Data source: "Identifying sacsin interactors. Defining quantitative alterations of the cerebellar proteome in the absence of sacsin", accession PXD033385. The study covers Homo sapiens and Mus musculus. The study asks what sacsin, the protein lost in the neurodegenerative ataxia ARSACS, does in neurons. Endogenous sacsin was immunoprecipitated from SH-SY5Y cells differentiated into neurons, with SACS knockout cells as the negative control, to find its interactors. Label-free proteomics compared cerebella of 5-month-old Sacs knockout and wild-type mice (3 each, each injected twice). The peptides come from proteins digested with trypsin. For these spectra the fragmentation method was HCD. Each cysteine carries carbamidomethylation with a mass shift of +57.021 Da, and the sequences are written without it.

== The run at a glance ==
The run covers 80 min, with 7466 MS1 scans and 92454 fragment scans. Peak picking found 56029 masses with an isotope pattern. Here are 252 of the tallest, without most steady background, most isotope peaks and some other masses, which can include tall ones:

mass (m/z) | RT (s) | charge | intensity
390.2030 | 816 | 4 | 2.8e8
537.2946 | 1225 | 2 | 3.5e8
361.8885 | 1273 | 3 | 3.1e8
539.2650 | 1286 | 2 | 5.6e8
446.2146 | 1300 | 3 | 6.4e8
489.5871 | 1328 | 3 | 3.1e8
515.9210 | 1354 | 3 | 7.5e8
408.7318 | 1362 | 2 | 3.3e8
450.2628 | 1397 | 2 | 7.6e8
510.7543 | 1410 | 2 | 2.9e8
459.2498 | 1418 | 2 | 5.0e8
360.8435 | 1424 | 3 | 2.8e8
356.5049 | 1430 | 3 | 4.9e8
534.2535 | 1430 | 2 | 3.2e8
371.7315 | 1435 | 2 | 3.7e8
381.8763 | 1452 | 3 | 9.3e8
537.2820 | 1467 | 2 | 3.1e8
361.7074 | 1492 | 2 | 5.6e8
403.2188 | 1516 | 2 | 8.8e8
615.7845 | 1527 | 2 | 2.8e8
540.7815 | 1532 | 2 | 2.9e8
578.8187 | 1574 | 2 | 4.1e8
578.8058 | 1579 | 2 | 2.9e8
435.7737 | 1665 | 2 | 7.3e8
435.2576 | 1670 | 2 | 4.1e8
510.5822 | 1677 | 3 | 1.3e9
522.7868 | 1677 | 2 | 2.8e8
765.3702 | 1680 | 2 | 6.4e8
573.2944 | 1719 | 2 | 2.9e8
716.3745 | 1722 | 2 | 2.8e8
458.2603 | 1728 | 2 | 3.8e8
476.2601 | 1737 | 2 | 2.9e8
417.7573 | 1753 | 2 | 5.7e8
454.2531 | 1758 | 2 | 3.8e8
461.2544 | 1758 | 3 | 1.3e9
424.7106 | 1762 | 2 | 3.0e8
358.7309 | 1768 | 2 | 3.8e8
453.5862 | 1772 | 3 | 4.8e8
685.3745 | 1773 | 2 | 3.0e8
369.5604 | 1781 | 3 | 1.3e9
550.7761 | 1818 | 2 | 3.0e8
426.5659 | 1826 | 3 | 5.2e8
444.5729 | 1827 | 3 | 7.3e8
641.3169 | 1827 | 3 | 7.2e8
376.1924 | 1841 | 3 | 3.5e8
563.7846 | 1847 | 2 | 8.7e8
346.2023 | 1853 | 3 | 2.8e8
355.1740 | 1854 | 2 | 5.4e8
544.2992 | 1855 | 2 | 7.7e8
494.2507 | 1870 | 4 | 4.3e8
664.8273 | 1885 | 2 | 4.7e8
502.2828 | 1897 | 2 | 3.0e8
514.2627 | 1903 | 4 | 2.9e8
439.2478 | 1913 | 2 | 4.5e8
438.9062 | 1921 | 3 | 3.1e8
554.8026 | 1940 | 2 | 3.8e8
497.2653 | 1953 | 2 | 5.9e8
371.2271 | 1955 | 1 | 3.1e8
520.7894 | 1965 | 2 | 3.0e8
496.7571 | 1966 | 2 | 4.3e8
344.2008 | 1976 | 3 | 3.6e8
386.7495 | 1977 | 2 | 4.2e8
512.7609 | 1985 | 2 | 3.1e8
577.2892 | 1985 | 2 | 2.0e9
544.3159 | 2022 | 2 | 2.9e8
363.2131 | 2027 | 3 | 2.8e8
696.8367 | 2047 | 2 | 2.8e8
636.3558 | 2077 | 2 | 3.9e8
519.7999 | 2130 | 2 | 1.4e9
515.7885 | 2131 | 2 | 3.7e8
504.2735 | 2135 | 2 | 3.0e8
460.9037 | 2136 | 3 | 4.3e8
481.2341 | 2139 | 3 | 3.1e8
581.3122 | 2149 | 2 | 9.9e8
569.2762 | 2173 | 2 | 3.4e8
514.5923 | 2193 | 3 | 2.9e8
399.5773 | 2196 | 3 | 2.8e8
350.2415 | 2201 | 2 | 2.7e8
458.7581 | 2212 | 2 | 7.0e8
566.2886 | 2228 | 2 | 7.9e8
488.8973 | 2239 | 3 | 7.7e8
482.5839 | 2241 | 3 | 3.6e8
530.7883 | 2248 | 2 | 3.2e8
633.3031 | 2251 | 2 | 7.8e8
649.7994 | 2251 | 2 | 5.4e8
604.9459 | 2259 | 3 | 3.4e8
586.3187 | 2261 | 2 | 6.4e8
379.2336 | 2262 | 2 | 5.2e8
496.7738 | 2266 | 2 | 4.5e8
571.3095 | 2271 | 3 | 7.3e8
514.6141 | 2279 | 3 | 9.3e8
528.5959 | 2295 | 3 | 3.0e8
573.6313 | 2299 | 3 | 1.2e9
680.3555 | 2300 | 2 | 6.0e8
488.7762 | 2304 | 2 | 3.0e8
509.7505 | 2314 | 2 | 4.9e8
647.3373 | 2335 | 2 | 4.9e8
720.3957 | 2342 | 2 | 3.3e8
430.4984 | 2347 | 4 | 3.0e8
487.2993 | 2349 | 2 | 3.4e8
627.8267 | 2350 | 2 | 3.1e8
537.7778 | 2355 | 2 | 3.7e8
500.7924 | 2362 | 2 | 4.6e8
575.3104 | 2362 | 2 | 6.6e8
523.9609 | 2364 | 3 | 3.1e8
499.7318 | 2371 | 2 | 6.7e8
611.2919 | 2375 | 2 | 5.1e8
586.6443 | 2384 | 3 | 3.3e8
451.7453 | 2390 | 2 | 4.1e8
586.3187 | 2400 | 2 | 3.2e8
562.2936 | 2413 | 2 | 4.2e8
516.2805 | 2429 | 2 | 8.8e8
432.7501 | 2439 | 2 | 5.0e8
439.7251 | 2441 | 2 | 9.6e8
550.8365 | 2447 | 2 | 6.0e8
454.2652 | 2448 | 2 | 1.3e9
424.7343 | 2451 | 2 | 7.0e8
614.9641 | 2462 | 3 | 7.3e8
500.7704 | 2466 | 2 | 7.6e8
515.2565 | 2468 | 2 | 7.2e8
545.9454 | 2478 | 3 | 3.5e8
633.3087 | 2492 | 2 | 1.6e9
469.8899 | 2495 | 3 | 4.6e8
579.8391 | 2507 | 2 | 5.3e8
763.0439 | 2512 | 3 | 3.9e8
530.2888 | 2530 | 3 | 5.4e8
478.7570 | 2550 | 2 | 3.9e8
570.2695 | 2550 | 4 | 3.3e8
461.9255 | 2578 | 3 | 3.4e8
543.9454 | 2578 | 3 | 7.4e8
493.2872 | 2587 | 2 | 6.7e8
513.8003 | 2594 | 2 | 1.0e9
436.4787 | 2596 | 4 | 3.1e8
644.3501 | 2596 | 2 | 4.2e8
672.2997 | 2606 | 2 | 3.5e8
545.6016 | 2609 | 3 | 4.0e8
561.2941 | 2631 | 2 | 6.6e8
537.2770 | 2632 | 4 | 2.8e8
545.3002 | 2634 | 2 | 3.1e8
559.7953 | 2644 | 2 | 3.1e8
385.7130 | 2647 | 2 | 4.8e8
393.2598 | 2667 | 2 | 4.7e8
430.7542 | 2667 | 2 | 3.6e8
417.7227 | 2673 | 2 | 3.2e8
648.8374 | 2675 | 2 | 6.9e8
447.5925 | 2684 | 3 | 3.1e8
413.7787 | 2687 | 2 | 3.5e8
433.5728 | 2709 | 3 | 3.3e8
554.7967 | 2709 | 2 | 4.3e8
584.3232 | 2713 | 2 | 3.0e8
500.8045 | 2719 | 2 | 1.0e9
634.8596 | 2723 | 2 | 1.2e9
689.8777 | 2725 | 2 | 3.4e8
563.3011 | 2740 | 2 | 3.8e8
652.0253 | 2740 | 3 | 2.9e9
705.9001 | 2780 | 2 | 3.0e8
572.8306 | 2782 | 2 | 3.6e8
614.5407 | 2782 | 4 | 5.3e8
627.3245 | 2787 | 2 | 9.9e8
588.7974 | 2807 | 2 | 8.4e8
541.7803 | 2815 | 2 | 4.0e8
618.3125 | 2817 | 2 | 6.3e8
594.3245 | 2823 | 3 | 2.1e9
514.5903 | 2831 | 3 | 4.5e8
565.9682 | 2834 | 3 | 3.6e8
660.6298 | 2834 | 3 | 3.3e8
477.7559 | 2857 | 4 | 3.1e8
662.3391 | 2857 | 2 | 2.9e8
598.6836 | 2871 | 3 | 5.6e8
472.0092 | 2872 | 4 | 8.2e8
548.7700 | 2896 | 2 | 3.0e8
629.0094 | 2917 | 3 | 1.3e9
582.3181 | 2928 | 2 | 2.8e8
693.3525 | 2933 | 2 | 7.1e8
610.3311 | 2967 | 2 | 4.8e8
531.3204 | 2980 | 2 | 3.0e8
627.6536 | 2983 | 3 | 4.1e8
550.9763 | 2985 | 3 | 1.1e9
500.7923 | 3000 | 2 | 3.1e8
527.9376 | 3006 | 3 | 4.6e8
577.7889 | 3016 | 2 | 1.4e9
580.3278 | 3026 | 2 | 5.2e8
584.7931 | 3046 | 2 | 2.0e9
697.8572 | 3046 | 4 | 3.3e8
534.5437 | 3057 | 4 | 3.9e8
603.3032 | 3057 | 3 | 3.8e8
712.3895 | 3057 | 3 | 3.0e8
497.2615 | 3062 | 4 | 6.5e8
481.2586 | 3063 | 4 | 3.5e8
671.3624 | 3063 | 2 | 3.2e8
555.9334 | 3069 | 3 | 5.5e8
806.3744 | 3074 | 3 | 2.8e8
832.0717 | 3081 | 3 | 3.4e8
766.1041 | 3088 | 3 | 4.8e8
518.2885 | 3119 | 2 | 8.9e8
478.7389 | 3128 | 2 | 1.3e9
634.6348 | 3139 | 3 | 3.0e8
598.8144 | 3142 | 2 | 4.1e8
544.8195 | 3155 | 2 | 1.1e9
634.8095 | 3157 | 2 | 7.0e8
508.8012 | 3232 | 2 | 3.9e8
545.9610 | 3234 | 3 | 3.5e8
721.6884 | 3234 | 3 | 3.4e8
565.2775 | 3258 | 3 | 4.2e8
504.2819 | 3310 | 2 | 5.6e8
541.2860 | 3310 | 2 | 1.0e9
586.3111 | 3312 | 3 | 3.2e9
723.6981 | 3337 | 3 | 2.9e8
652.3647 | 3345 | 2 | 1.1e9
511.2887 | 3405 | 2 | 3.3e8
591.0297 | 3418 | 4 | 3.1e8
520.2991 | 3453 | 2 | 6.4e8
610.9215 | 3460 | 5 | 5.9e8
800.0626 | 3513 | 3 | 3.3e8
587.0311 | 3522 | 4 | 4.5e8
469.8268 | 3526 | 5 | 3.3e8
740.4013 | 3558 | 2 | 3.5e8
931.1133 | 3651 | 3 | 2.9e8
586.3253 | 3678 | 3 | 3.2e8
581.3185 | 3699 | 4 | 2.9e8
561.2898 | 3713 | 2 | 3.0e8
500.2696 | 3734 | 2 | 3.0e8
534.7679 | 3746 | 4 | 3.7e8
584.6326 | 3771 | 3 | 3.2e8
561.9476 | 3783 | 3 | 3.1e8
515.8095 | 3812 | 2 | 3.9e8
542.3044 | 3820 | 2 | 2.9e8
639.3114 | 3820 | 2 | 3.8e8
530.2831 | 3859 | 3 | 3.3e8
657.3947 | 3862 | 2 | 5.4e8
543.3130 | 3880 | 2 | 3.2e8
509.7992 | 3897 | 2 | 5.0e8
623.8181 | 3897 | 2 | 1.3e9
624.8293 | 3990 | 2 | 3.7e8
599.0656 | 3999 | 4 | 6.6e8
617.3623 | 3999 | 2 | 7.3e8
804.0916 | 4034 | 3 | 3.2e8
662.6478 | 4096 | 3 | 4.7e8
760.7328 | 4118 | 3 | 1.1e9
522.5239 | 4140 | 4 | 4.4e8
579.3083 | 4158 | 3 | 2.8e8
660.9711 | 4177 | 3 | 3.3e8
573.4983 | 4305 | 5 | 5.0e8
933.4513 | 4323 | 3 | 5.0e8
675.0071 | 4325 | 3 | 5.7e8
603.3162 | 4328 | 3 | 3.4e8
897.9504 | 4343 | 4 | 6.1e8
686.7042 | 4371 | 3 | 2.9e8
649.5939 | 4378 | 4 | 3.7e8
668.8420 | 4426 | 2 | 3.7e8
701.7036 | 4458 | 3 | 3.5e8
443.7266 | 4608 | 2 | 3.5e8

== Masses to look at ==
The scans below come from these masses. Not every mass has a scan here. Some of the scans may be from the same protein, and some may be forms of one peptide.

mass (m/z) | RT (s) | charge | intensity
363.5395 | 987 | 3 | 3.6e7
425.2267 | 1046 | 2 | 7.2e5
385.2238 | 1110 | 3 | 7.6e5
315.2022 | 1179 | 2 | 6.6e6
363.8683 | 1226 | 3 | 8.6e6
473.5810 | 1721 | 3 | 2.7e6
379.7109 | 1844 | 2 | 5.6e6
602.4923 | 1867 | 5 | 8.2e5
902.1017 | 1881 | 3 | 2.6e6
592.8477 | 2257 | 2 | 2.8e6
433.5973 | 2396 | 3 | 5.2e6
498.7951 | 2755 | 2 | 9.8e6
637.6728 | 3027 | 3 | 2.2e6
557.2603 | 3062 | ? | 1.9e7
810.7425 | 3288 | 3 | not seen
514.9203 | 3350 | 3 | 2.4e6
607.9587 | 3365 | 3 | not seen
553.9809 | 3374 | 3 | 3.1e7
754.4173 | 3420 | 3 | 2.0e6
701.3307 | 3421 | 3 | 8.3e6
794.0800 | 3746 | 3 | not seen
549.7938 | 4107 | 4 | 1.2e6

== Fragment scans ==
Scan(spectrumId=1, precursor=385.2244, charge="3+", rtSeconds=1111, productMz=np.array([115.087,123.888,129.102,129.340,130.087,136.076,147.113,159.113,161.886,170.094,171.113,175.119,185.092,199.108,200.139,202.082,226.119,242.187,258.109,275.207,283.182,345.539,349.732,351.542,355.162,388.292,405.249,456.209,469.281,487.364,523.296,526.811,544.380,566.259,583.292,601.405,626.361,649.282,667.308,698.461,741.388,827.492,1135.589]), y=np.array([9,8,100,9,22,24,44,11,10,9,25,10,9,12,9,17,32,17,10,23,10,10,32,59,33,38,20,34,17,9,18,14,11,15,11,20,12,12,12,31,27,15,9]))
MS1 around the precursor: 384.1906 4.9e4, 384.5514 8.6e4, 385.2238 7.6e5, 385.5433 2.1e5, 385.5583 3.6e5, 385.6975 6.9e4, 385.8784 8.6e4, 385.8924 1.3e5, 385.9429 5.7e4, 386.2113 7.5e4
Matched peaks:
mz,ion
129.102,y1-H2O
130.087,y1-NH3
147.113,y1
171.113,a2
199.108,b2
226.119,PQ internal
242.187,LK internal
258.109,QE internal
275.207,y2
349.732,y7^2
351.542,y10^3
355.162,PQE internal
388.292,y3
405.249,y8-H2O^2
456.209,b4
469.281,y9-H2O^2
487.364,y4
526.811,y10^2
544.380,y5
566.259,PQEPGG internal
601.405,y6
649.282,b7-H2O
667.308,b7
698.461,y7
827.492,y8
Possible peptides: {"TPQEPGGVLKK": "99%"}
Protein: Guanine nucleotide-binding protein-like 1 (Gnl1, P36916)

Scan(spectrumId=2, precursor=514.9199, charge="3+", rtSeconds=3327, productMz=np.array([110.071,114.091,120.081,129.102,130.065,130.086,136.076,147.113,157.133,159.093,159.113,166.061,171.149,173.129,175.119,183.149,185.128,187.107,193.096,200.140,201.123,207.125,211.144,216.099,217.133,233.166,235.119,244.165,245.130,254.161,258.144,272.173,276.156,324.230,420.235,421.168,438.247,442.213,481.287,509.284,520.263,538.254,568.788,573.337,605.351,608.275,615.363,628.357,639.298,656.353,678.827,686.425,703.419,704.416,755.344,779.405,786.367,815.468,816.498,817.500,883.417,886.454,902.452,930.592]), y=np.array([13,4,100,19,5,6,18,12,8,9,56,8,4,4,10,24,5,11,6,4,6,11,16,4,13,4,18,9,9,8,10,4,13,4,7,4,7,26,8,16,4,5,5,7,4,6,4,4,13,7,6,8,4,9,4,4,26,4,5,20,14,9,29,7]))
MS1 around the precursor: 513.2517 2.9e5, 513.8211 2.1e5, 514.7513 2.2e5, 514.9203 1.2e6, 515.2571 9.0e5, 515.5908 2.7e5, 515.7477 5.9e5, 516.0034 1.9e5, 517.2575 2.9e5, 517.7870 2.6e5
Matched peaks:
mz,ion
110.071,imm. H
136.076,imm. Y
159.093,imm. W
159.113,a2
175.119,y1
187.107,b2
520.263,y7^2
568.788,y8^2
678.827,y10^2
902.452,y6
Possible peptides: {"SVGYPHPEW[Oxidation]IWR": "15%", "SVGYPHPEWIW[Oxidation]R": "15%"}
The site of the modification is ambiguous.
Protein: Neuroplastin (Nptn, P97300), if the peptide is right

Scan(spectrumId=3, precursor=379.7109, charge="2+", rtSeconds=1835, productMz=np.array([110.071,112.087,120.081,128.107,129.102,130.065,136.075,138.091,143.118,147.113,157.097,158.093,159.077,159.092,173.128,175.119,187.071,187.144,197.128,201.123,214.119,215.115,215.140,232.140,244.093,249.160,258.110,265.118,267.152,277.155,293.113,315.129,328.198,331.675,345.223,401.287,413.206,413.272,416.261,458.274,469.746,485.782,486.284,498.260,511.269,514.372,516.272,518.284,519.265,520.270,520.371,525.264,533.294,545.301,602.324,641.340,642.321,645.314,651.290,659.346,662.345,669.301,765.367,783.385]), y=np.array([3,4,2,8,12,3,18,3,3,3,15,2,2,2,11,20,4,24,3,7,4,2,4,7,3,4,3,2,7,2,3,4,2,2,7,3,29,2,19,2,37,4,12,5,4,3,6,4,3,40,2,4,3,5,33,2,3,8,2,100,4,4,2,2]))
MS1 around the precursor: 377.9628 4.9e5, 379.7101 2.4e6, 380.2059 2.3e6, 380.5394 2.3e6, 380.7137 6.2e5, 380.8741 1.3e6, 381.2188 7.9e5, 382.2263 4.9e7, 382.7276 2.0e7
Matched peaks:
mz,ion
112.087,imm. R-NH3
129.102,a2
157.097,b2
158.093,y1-NH3
175.119,y1
215.115,y2-NH3
232.140,y2
315.129,GQE internal
328.198,y3-NH3
345.223,y3
602.324,y5
641.340,y6-H2O
642.321,y6-NH3
659.346,y6
Possible peptides: {"VGQELGR": "95%"}
Protein: Uncharacterized protein (Gm10190, Q8BSD7)

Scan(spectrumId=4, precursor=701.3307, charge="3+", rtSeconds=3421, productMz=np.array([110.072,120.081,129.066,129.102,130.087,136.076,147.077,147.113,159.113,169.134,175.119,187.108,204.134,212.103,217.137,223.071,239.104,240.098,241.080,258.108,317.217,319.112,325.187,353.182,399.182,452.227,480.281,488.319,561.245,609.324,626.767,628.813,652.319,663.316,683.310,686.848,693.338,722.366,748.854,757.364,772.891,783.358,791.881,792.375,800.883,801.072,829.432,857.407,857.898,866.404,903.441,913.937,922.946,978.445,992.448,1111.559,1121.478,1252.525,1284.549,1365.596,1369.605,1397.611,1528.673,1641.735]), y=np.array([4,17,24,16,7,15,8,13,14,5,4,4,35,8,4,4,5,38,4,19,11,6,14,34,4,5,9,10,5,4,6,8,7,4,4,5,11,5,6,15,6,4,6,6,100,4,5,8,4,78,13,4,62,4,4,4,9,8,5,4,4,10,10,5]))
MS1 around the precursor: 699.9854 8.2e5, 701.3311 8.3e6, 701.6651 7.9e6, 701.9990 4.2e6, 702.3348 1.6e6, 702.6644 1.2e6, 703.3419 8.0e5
Matched peaks:
mz,ion
120.081,imm. F
129.102,y1-H2O
130.087,y1-NH3
136.076,imm. Y
147.113,y1
159.113,y3^2
187.108,y2-NH3
204.134,y2
240.098,b2-H2O
241.080,b2-NH3
258.108,b2
317.217,y3
353.182,b3-H2O
480.281,y4
609.324,y5
628.813,y10^2
683.310,b11^2
693.338,y11^2
748.854,y12-NH3^2
757.364,y12^2
791.881,y13-H2O^2
792.375,y13-NH3^2
800.883,y13^2
857.898,y14-NH3^2
866.404,y14^2
913.937,y15-H2O^2
922.946,y15^2
978.445,b16^2
Possible peptides: {"EQLMSQEERSFQEYLGK": "99%"}
Protein: Guanine nucleotide-binding protein-like 1 (Gnl1, P36916)

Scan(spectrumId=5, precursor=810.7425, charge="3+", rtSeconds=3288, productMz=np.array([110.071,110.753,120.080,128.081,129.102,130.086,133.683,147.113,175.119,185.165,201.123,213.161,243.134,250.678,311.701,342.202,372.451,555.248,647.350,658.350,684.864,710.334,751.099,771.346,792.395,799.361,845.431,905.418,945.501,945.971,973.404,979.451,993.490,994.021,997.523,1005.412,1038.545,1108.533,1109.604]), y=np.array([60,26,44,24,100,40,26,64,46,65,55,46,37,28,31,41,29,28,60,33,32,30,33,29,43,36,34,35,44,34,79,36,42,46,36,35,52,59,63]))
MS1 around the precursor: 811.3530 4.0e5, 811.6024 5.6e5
Matched peaks: nothing assigned
Possible peptides: unknown

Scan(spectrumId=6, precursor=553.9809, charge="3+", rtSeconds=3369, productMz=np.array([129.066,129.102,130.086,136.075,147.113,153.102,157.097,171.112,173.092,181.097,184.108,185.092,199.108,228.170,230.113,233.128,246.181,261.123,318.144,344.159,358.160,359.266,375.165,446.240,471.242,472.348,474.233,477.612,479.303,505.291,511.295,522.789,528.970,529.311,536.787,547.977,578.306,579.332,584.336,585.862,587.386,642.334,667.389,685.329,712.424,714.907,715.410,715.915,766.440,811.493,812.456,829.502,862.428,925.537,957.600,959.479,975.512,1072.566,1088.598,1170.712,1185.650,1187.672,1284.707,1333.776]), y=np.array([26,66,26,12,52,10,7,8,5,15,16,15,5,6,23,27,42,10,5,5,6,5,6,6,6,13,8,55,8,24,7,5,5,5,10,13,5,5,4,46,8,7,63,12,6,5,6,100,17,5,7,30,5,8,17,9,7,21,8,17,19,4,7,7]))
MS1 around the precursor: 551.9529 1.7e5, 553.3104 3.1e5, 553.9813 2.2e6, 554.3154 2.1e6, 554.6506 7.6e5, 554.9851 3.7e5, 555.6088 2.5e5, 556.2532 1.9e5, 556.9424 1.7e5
Matched peaks:
mz,ion
129.066,b2
129.102,y1-H2O
130.086,y1-NH3
136.075,imm. Y
147.113,y1
157.097,GV internal
171.112,TP-CO internal
173.092,AT internal
181.097,TP-H2O internal
199.108,TP internal
228.170,y2-H2O
230.113,b3
233.128,PY-CO internal
246.181,y2
261.123,PY internal
318.144,PYG internal
358.160,LED internal
359.266,y3
375.165,PYGG internal
471.242,LEDL internal
472.348,y4
474.233,PYGGV internal
477.612,y13^3
479.303,y8^2
511.295,y14^3
547.977,parent-H2O^3
585.862,y11^2
642.334,b13-H2O^2
667.389,y12^2
685.329,b8-H2O
715.915,y13^2
766.440,y14^2
811.493,y7-H2O
829.502,y7
957.600,y8
1170.712,y11
1333.776,y12
Possible peptides: {"GATPYGGVKLEDLIVK": "99%"}
Protein: Acetyl-CoA acetyltransferase, mitochondrial (Acat1, Q8QZT1)

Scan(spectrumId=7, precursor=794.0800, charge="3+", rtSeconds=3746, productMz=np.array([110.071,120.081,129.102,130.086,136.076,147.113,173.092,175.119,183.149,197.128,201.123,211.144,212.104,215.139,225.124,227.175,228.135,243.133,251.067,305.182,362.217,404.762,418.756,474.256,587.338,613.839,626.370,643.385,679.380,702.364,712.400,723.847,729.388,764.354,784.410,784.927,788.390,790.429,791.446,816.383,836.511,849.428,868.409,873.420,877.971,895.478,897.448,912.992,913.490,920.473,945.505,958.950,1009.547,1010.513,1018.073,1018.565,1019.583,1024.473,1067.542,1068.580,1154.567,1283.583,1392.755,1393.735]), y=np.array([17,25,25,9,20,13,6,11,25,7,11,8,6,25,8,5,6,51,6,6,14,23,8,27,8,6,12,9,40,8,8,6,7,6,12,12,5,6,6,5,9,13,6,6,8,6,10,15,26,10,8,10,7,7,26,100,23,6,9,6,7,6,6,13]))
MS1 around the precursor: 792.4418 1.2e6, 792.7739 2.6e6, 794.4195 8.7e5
Matched peaks:
mz,ion
120.081,imm. F
129.102,y1-H2O
130.086,y1-NH3
147.113,y1
305.182,b5-NH3^2
362.217,b6^2
418.756,b7^2
474.256,y4
587.338,y5
613.839,b10^2
626.370,b5
702.364,y6
764.354,y13-NH3^2
836.511,b7
849.428,y7
897.448,b15^2
920.473,y8
1067.542,y9
1154.567,y10
Possible peptides: {"KRNLNPIFNESFAFDIPTEK": "99%"}
Protein: Synaptotagmin-7 (Syt7, Q9R0N7)

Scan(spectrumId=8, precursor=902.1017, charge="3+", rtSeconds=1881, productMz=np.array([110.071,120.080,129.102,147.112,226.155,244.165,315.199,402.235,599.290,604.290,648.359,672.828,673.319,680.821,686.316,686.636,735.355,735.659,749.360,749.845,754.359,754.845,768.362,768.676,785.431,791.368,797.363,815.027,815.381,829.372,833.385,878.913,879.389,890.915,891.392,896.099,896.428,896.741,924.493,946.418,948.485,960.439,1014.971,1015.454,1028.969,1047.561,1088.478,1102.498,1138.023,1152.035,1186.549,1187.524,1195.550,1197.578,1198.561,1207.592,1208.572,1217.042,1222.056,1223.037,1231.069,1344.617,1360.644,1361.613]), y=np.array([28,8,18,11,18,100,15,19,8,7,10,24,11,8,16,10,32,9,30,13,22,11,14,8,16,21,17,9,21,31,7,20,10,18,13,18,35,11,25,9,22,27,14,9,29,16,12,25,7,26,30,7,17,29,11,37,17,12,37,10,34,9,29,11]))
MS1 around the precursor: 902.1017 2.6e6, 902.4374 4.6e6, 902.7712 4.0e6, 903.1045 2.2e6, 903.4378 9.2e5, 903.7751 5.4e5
Matched peaks:
mz,ion
110.071,imm. H
120.080,imm. F
129.102,y1-H2O
147.112,y1
226.155,y2-H2O
244.165,y2
315.199,y3
402.235,y4
599.290,b11^2
604.290,y10^2
648.359,y6
672.828,y11^2
680.821,b12^2
749.360,b13^2
754.359,y12^2
785.431,y7
829.372,b14^2
878.913,b15^2
890.915,y15^2
896.099,parent-H2O^3
896.428,parent-NH3^3
924.493,b8
948.485,y8
960.439,b16^2
1028.969,b17^2
1047.561,y9
1102.498,b18^2
1152.035,b19^2
1186.549,b20-H2O^2
1195.550,b20^2
1197.578,b11
1207.592,y10
1222.056,b21-H2O^2
1231.069,b21^2
1360.644,b12
Possible peptides: {"INKPRAEDSGEYHCVYHFVSAPK": "99%"}
Protein: Neuroplastin (Nptn, P97300)

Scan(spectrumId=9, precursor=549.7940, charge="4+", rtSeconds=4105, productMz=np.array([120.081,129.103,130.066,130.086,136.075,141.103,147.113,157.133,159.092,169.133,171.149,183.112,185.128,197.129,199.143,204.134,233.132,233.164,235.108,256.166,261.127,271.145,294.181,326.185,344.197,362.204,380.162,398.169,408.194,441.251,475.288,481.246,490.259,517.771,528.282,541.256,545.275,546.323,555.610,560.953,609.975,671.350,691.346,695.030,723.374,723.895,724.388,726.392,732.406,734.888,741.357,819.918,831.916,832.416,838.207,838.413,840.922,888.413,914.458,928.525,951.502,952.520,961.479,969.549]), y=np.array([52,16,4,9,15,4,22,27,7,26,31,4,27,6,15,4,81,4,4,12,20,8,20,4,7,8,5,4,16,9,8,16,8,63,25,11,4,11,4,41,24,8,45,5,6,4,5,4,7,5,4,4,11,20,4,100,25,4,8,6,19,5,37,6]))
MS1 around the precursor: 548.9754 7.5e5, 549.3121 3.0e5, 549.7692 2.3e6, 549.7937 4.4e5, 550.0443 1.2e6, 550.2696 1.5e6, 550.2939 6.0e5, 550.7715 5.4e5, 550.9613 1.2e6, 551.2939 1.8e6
Matched peaks:
mz,ion
120.081,imm. F
136.075,imm. Y
157.133,a2
185.128,b2
256.166,b3
490.259,y11^3
560.953,y13^3
609.975,y14^3
671.350,y16^3
695.030,y17^3
734.888,y11^2
831.916,y13-H2O^2
832.416,y13-NH3^2
840.922,y13^2
914.458,y14^2
Possible peptides: {"LAALFPDLFSRENYDRLR": "90%"}
Protein: Multiple inositol polyphosphate phosphatase 1 (Minpp1, Q9Z2L6)
Likely co-fragmented peptide: M[Oxidation]LFYSFFK [z=2] - y1 147.113, b2 261.127, y2 294.181, b3 408.194, y3 441.251, y4 528.282, y5 691.346, y6 838.413, y7 951.502

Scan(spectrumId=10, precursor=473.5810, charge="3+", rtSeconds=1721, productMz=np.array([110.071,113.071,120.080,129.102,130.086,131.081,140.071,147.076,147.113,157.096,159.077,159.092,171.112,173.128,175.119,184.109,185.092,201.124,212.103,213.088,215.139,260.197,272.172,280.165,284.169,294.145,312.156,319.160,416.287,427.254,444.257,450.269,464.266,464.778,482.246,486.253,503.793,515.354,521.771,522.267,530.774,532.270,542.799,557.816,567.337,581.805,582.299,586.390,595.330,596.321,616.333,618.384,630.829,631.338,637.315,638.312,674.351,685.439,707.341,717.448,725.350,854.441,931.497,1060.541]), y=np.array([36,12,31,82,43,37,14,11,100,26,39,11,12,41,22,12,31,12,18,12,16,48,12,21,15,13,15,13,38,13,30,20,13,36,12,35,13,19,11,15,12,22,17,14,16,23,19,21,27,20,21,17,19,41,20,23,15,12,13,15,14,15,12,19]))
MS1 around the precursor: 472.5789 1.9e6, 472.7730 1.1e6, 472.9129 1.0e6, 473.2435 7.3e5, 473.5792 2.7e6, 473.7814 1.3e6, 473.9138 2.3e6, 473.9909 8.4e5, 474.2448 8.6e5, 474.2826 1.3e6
Matched peaks:
mz,ion
129.102,y1-H2O
130.086,y1-NH3
131.081,a2
147.113,y1
159.077,b2
159.092,imm. W
260.197,y2
521.771,y8-H2O^2
530.774,y8^2
630.829,y10^2
674.351,y11^2
931.497,y7
1060.541,y8
Possible peptides: {"ASSIENKQDWIK": "99%"}
Protein: Triple functional domain protein (Trio, Q0KL02)

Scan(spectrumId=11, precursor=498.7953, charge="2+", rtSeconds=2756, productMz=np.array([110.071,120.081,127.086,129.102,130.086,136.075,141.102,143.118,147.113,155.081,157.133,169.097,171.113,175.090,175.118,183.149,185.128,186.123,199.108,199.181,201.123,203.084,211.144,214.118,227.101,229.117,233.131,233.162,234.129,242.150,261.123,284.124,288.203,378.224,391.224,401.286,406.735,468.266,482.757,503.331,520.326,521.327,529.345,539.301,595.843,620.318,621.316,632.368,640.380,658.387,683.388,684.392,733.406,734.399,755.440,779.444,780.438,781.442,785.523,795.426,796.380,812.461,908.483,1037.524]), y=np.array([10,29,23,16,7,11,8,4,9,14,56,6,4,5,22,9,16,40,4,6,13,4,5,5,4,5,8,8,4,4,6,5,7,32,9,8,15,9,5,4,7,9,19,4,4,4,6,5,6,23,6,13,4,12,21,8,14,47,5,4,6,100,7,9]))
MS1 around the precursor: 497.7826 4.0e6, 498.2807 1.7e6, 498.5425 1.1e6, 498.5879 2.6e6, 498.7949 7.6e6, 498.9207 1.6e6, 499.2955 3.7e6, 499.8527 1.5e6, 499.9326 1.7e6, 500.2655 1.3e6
Matched peaks:
mz,ion
127.086,GP-CO internal
143.118,LG-CO internal
155.081,GP internal
157.133,a2
171.113,LG internal
175.118,y1
185.128,b2
199.108,PE-CO internal
227.101,PE internal
242.150,b3
284.124,GPE internal
288.203,y2
378.224,y6^2
401.286,y3
406.735,y7^2
529.345,y4
640.380,y5-H2O
658.387,y5
755.440,y6
812.461,y7
Possible peptides: {"ALGPEQLLR": "99%"}
Protein: Guanine nucleotide-binding protein-like 1 (Gnl1, P36916)

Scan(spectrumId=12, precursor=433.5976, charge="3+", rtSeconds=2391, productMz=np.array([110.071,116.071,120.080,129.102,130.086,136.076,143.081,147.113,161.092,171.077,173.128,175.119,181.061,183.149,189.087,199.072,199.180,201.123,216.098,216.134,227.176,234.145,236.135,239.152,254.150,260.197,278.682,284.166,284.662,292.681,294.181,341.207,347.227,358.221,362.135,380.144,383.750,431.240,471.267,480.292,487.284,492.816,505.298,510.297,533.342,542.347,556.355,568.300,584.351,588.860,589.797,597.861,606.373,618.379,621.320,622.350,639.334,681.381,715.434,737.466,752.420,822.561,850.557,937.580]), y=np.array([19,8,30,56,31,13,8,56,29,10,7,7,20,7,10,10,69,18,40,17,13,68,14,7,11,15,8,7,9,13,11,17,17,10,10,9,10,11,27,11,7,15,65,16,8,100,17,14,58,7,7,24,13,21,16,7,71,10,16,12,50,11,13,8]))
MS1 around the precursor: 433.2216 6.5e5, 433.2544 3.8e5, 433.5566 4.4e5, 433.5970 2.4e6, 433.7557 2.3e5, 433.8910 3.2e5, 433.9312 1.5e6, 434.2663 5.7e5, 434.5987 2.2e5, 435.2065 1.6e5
Matched peaks:
mz,ion
129.102,y1-H2O
130.086,y1-NH3
147.113,y1
173.128,LS-CO internal
199.072,b2-NH3
201.123,LS internal
216.098,b2
216.134,y2-H2O
234.145,y2
236.135,b4^2
284.166,b5-NH3^2
292.681,b5^2
341.207,b6^2
347.227,y3
358.221,y7^2
471.267,b4
487.284,y5-H2O
492.816,y9^2
505.298,y5
533.342,y10-H2O^2
542.347,y10^2
556.355,a5
584.351,b5
597.861,y11-NH3^2
606.373,y11^2
618.379,y6
715.434,y7
Possible peptides: {"SQVRLPLGTLSK": "99%"}
Protein: mRNA cap guanine-N(7) methyltransferase (Rnmt, Q9D0L8)

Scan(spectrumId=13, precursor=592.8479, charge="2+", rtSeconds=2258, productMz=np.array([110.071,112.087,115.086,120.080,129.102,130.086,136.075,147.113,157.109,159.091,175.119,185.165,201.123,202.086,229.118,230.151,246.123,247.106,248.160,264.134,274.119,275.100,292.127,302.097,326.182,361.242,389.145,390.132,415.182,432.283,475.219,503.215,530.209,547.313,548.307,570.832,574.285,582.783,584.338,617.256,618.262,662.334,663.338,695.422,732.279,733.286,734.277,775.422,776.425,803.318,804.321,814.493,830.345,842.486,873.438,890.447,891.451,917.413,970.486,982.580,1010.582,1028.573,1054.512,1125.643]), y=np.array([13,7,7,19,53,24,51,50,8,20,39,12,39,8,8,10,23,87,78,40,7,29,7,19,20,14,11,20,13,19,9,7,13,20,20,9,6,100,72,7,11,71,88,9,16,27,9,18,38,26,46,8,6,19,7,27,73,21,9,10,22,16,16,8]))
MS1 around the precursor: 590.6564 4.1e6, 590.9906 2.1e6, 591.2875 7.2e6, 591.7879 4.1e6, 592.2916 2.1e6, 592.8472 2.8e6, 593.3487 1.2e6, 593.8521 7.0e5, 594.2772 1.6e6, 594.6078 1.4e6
Matched peaks:
mz,ion
112.087,imm. R-NH3
120.080,imm. F
157.109,y1-H2O
175.119,y1
326.182,y3-NH3
584.338,parent-NH3^2
695.422,b7
814.493,a8
842.486,b8
982.580,a10
1010.582,b10
1028.573,y10
Possible peptides: {"RGGPILTFPAR": "90%"}
Protein: Triple functional domain protein (Trio, Q0KL02) (or a close relative)
Likely co-fragmented peptide: QYDIDDAITK [z=2] - y1 147.113, y2 248.160, b2 292.127, y3 361.242, y4 432.283, y6 662.334, y7 775.422, y8 890.447

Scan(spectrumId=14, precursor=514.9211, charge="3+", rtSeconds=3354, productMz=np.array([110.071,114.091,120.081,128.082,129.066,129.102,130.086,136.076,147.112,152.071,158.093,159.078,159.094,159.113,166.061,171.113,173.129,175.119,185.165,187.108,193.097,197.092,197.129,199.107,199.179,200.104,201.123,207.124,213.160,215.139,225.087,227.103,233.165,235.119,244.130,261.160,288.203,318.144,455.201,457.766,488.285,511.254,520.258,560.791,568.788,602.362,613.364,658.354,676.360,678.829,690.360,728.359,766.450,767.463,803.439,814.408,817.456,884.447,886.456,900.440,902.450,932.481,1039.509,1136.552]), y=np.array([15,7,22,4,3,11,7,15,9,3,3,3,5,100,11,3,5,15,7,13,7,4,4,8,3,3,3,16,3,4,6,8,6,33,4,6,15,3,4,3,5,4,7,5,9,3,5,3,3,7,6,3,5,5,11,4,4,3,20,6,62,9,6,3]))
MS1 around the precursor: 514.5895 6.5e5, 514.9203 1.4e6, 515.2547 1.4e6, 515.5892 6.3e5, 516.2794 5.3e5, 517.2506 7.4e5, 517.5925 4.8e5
Matched peaks:
mz,ion
110.071,imm. H
136.076,imm. Y
158.093,y1-NH3
159.094,imm. W
159.113,a2
175.119,y1
187.108,b2
199.107,PE-CO internal
207.124,PH-CO internal
227.103,PE internal
235.119,PH internal
244.130,b3
318.144,GYP internal
455.201,GYPH internal
511.254,y7-H2O^2
520.258,y7^2
568.788,y8^2
676.360,y4
678.829,y10^2
728.359,y11^2
884.447,y6-H2O
902.450,y6
1039.509,y7
1136.552,y8
Possible peptides: {"SVGYPHPEW[Oxidation]IWR": "35%", "SVGYPHPEWIW[Oxidation]R": "35%"}
The site of the modification is ambiguous.
Protein: Neuroplastin (Nptn, P97300), if the peptide is right

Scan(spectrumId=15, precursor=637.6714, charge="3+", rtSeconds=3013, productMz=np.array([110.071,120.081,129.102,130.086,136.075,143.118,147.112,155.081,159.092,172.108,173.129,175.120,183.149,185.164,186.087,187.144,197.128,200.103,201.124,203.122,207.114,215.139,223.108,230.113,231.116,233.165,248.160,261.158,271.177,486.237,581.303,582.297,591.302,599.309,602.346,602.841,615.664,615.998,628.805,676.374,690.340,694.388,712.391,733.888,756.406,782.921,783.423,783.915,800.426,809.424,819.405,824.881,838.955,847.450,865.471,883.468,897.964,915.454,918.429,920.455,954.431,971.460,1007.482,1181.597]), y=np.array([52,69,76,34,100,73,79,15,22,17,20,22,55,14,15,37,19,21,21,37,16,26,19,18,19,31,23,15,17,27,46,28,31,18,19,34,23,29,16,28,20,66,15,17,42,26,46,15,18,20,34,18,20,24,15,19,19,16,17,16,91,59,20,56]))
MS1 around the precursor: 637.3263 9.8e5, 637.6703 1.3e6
Matched peaks: nothing assigned
Possible peptides: not identified

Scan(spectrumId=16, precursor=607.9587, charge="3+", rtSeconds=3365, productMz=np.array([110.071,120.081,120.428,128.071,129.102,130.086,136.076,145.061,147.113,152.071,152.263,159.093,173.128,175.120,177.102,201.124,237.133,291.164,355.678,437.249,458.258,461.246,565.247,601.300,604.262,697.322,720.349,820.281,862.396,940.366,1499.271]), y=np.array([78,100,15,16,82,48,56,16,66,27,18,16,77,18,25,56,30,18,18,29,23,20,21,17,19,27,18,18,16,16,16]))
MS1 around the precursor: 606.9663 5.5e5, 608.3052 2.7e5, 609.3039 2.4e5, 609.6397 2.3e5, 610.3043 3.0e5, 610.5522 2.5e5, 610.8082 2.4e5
Matched peaks: nothing assigned
Possible peptides: no reliable match

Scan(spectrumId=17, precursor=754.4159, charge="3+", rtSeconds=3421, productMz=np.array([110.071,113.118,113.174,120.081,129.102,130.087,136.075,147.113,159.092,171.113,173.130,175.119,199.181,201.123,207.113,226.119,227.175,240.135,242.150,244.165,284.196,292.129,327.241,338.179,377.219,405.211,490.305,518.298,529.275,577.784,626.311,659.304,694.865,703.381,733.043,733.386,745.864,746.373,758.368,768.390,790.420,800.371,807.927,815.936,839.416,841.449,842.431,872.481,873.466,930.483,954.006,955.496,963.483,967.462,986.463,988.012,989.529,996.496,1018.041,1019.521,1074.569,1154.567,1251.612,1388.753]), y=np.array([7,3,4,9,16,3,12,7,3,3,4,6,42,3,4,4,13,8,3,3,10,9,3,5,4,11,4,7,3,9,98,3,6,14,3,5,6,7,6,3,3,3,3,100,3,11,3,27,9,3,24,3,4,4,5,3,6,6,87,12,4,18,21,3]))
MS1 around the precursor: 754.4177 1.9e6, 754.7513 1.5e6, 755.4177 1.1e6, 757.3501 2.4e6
Matched peaks:
mz,ion
136.075,imm. Y
171.113,IG internal
175.119,y1
199.181,a2
226.119,PQ internal
227.175,b2
242.150,IGA internal
284.196,b3
292.129,GAY internal
405.211,IGAY internal
490.305,a5
518.298,b5
529.275,y4
694.865,y12-NH3^2
703.381,y12^2
815.936,y14^2
841.449,y7
872.481,y15^2
954.006,y16^2
989.529,y17^2
1018.041,y18^2
Possible peptides: {"LIGAYLPQPPRVDQALPQER": "99%"}
Protein: Disco interacting protein 2 homolog C (Dip2c, E9PWR4)

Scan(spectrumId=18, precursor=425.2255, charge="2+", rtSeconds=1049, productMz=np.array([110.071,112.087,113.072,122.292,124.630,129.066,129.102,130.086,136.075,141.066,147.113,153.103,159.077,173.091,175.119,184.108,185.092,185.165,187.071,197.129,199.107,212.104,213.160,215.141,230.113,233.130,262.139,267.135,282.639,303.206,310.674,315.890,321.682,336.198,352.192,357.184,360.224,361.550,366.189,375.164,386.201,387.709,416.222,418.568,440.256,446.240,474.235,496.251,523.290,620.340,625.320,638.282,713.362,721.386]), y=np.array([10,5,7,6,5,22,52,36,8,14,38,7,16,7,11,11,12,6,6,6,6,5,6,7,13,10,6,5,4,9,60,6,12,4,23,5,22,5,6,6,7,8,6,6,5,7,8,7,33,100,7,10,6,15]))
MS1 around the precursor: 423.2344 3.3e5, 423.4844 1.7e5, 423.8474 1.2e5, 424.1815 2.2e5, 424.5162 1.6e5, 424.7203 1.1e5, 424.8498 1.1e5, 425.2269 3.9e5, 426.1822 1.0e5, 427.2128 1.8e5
Relative to scan 6, the neutral mass is about 810.48 Da lighter. Shared peaks include that scan's b2, b3 and y1. Moved by the same mass, divided by the ion's charge: that scan's y11 to 360.224 (y4 here), y12 to 523.290 (y5 here), y13^2 to 310.674 (y6^2 here).
Matched peaks:
mz,ion
129.066,b2
129.102,y1-H2O
130.086,y1-NH3
136.075,imm. Y
147.113,y1
173.091,AT internal
199.107,TP internal
212.104,b3-H2O
230.113,b3
303.206,y3
310.674,y6^2
352.192,y7-H2O^2
360.224,y4
375.164,PYGG internal
387.709,y8-H2O^2
416.222,parent-H2O^2
474.235,PYGGV internal
523.290,y5
620.340,y6
721.386,y7
Possible peptides: {"GATPYGGVK": "99%"}
Protein: Acetyl-CoA acetyltransferase, mitochondrial (Acat1, Q8QZT1)

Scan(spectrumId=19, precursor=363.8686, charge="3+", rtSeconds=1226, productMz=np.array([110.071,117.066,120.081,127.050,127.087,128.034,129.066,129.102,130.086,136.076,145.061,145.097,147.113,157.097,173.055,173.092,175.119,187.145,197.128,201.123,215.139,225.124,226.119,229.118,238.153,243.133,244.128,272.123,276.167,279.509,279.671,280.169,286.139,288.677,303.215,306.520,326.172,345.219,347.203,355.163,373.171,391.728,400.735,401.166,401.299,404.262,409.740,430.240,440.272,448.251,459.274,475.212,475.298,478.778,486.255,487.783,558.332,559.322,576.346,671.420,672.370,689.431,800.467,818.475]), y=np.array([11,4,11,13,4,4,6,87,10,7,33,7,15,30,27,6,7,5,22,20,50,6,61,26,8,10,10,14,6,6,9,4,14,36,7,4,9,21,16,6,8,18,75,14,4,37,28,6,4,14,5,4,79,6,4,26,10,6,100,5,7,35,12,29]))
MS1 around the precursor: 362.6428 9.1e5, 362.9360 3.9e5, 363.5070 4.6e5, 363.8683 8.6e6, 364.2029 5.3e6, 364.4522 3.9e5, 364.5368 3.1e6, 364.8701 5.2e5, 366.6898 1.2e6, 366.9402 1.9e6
Matched peaks:
mz,ion
129.102,y1-H2O
130.086,y1-NH3
145.061,a2
145.097,TA-CO internal
147.113,y1
157.097,GV internal
173.055,b2
173.092,TA internal
187.145,LT-CO internal
197.128,LT-H2O internal
201.123,VE-CO internal
215.139,LT internal
225.124,EL-H2O internal
229.118,VE internal
238.153,y4^2
243.133,EL internal
244.128,a3
272.123,b3
279.671,y5-H2O^2
286.139,GVE internal
288.677,y5^2
303.215,y2
306.520,y8^3
345.219,y6^2
373.171,a4
400.735,y7-H2O^2
401.166,b4
404.262,y3
409.740,y7^2
430.240,TATR internal
459.274,y8^2
475.298,y4
478.778,y9-H2O^2
487.783,y9^2
558.332,y5-H2O
559.322,y5-NH3
576.346,y5
671.420,y6-H2O
689.431,y6
800.467,y7-H2O
818.475,y7
Possible peptides: {"N[Deamidated]GVELTATRK": "99%"}
Protein: Neuroplastin (Nptn, P97300)

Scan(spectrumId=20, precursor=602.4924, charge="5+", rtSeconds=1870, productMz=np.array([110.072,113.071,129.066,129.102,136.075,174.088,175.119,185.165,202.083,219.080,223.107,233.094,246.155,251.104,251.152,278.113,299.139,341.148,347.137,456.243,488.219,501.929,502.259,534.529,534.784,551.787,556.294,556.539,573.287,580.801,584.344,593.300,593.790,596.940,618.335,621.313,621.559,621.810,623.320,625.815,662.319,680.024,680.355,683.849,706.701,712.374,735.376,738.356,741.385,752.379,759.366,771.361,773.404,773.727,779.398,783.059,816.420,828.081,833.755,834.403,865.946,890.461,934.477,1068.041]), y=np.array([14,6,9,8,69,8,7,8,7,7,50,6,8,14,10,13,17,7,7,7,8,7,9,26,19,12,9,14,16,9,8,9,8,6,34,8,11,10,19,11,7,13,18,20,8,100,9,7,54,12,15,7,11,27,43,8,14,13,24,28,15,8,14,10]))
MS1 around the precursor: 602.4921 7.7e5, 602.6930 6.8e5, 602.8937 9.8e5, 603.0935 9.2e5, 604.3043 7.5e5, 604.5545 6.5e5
Matched peaks:
mz,ion
110.072,imm. H
129.066,b2
136.075,imm. Y
174.088,NS-CO internal
175.119,y1
202.083,NS internal
219.080,MS internal
223.107,SY-CO internal
233.094,SY-H2O internal
251.104,SY internal
251.152,LH internal
278.113,YN internal
347.137,b4
456.243,y13^3
501.929,y14^3
502.259,y14^3 iso1
618.335,y12^2
623.320,y17^3
680.024,y19^3
680.355,y19^3 iso1
683.849,y13^2
712.374,y20^3
741.385,y21^3
752.379,y14^2
779.398,y22^3
816.420,y15^2
833.755,y23^3
865.946,y16^2
934.477,y17^2
1068.041,y20^2
Possible peptides: {"AGMSYYNSPGLHVQHMGASHGITRPSPR": "99%"}
Protein: Coiled-coil domain-containing protein 6 (Ccdc6, D3YZP9)

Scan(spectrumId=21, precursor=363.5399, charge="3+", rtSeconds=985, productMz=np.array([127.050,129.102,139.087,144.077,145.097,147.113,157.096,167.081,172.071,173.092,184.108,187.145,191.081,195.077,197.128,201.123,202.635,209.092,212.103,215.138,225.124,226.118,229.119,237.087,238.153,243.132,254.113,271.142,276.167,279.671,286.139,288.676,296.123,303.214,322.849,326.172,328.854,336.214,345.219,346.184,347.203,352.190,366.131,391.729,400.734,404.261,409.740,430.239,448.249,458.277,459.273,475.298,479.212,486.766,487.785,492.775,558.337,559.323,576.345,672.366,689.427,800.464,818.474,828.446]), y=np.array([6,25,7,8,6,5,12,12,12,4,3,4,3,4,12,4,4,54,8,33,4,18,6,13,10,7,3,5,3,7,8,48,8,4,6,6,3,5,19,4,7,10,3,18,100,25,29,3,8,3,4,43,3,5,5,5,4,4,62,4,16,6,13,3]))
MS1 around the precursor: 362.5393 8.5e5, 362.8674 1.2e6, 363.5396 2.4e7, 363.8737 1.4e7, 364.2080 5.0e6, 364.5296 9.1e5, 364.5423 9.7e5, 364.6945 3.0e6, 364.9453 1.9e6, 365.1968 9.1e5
Relative to scan 19, this peptide measures about 0.99 Da lighter. Shared peaks include scan 19's y5, y5^2, y6, y6^2, y7, y7^2, y8^2 and y9^2. Moved by the same mass: that scan's b2 to 172.071, b3 to 271.142.
Matched peaks:
mz,ion
129.102,y1-H2O
144.077,a2
145.097,TA-CO internal
147.113,y1
157.096,GV internal
172.071,b2
173.092,TA internal
187.145,LT-CO internal
197.128,LT-H2O internal
201.123,VE-CO internal
202.635,y3^2
215.138,LT internal
225.124,EL-H2O internal
229.119,VE internal
238.153,y4^2
243.132,EL internal
254.113,b3-NH3
271.142,b3
279.671,y5-H2O^2
286.139,GVE internal
288.676,y5^2
303.214,y2
336.214,y6-H2O^2
345.219,y6^2
400.734,y7-H2O^2
404.261,y3
409.740,y7^2
430.239,TATR internal
458.277,y4-NH3
459.273,y8^2
475.298,y4
487.785,y9^2
558.337,y5-H2O
559.323,y5-NH3
576.345,y5
689.427,y6
800.464,y7-H2O
818.474,y7
Possible peptides: {"NGVELTATRK": "99%"}
Protein: Neuroplastin (Nptn, P97300)

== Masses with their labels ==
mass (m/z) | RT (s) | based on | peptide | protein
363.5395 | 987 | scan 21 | NGVELTATRK | Nptn
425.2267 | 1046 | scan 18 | GATPYGGVK | Acat1
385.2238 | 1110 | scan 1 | TPQEPGGVLKK | Gnl1
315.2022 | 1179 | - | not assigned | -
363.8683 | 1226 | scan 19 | N[Deamidated]GVELTATRK | Nptn
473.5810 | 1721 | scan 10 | ASSIENKQDWIK | Trio
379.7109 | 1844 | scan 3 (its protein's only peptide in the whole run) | VGQELGR | Uncharacterized protein (Q8BSD7) (rests on one peptide)
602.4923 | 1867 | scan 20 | AGMSYYNSPGLHVQHMGASHGITRPSPR | Ccdc6
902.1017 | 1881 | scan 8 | INKPRAEDSGEYHCVYHFVSAPK | Nptn
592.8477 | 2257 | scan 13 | RGGPILTFPAR | Trio (or a close relative)
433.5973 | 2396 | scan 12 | SQVRLPLGTLSK | Rnmt
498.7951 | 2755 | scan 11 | ALGPEQLLR | Gnl1
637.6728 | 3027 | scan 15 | not assigned | -
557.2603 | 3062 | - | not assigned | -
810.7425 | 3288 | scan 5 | not assigned | -
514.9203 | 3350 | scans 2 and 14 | SVGYPHPEW[Oxidation]IWR (only a guess) | Nptn, if the peptide is right
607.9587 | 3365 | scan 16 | not assigned | -
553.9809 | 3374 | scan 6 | GATPYGGVKLEDLIVK | Acat1
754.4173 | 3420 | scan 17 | LIGAYLPQPPRVDQALPQER | Dip2c
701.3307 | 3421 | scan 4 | EQLMSQEERSFQEYLGK | Gnl1
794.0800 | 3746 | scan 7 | KRNLNPIFNESFAFDIPTEK | Syt7
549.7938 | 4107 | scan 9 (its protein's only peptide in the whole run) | LAALFPDLFSRENYDRLR | Minpp1 (rests on one peptide)

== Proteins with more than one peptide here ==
- Scans 1, 4 and 11: 3 peptides of Guanine nucleotide-binding protein-like 1 (Gnl1, P36916). These scans cover residues 142-158, 263-273 and 284-292 of its 607 residues.
- Scans 6 and 18: 2 peptides of Acetyl-CoA acetyltransferase, mitochondrial (Acat1, Q8QZT1). These scans cover residues 163-178 of its 424 residues.
- Scans 8, 19 and 21: 2 peptides of Neuroplastin (Nptn, P97300). These scans cover residues 186-195 and 204-226 of its 397 residues. Scans 2 and 14 may belong here too.
- Scans 10 and 13: 2 peptides of Triple functional domain protein (Trio, Q0KL02). These scans cover residues 83-93 and 1573-1584 of its 3102 residues. 1 of the peptides could also come from a close relative.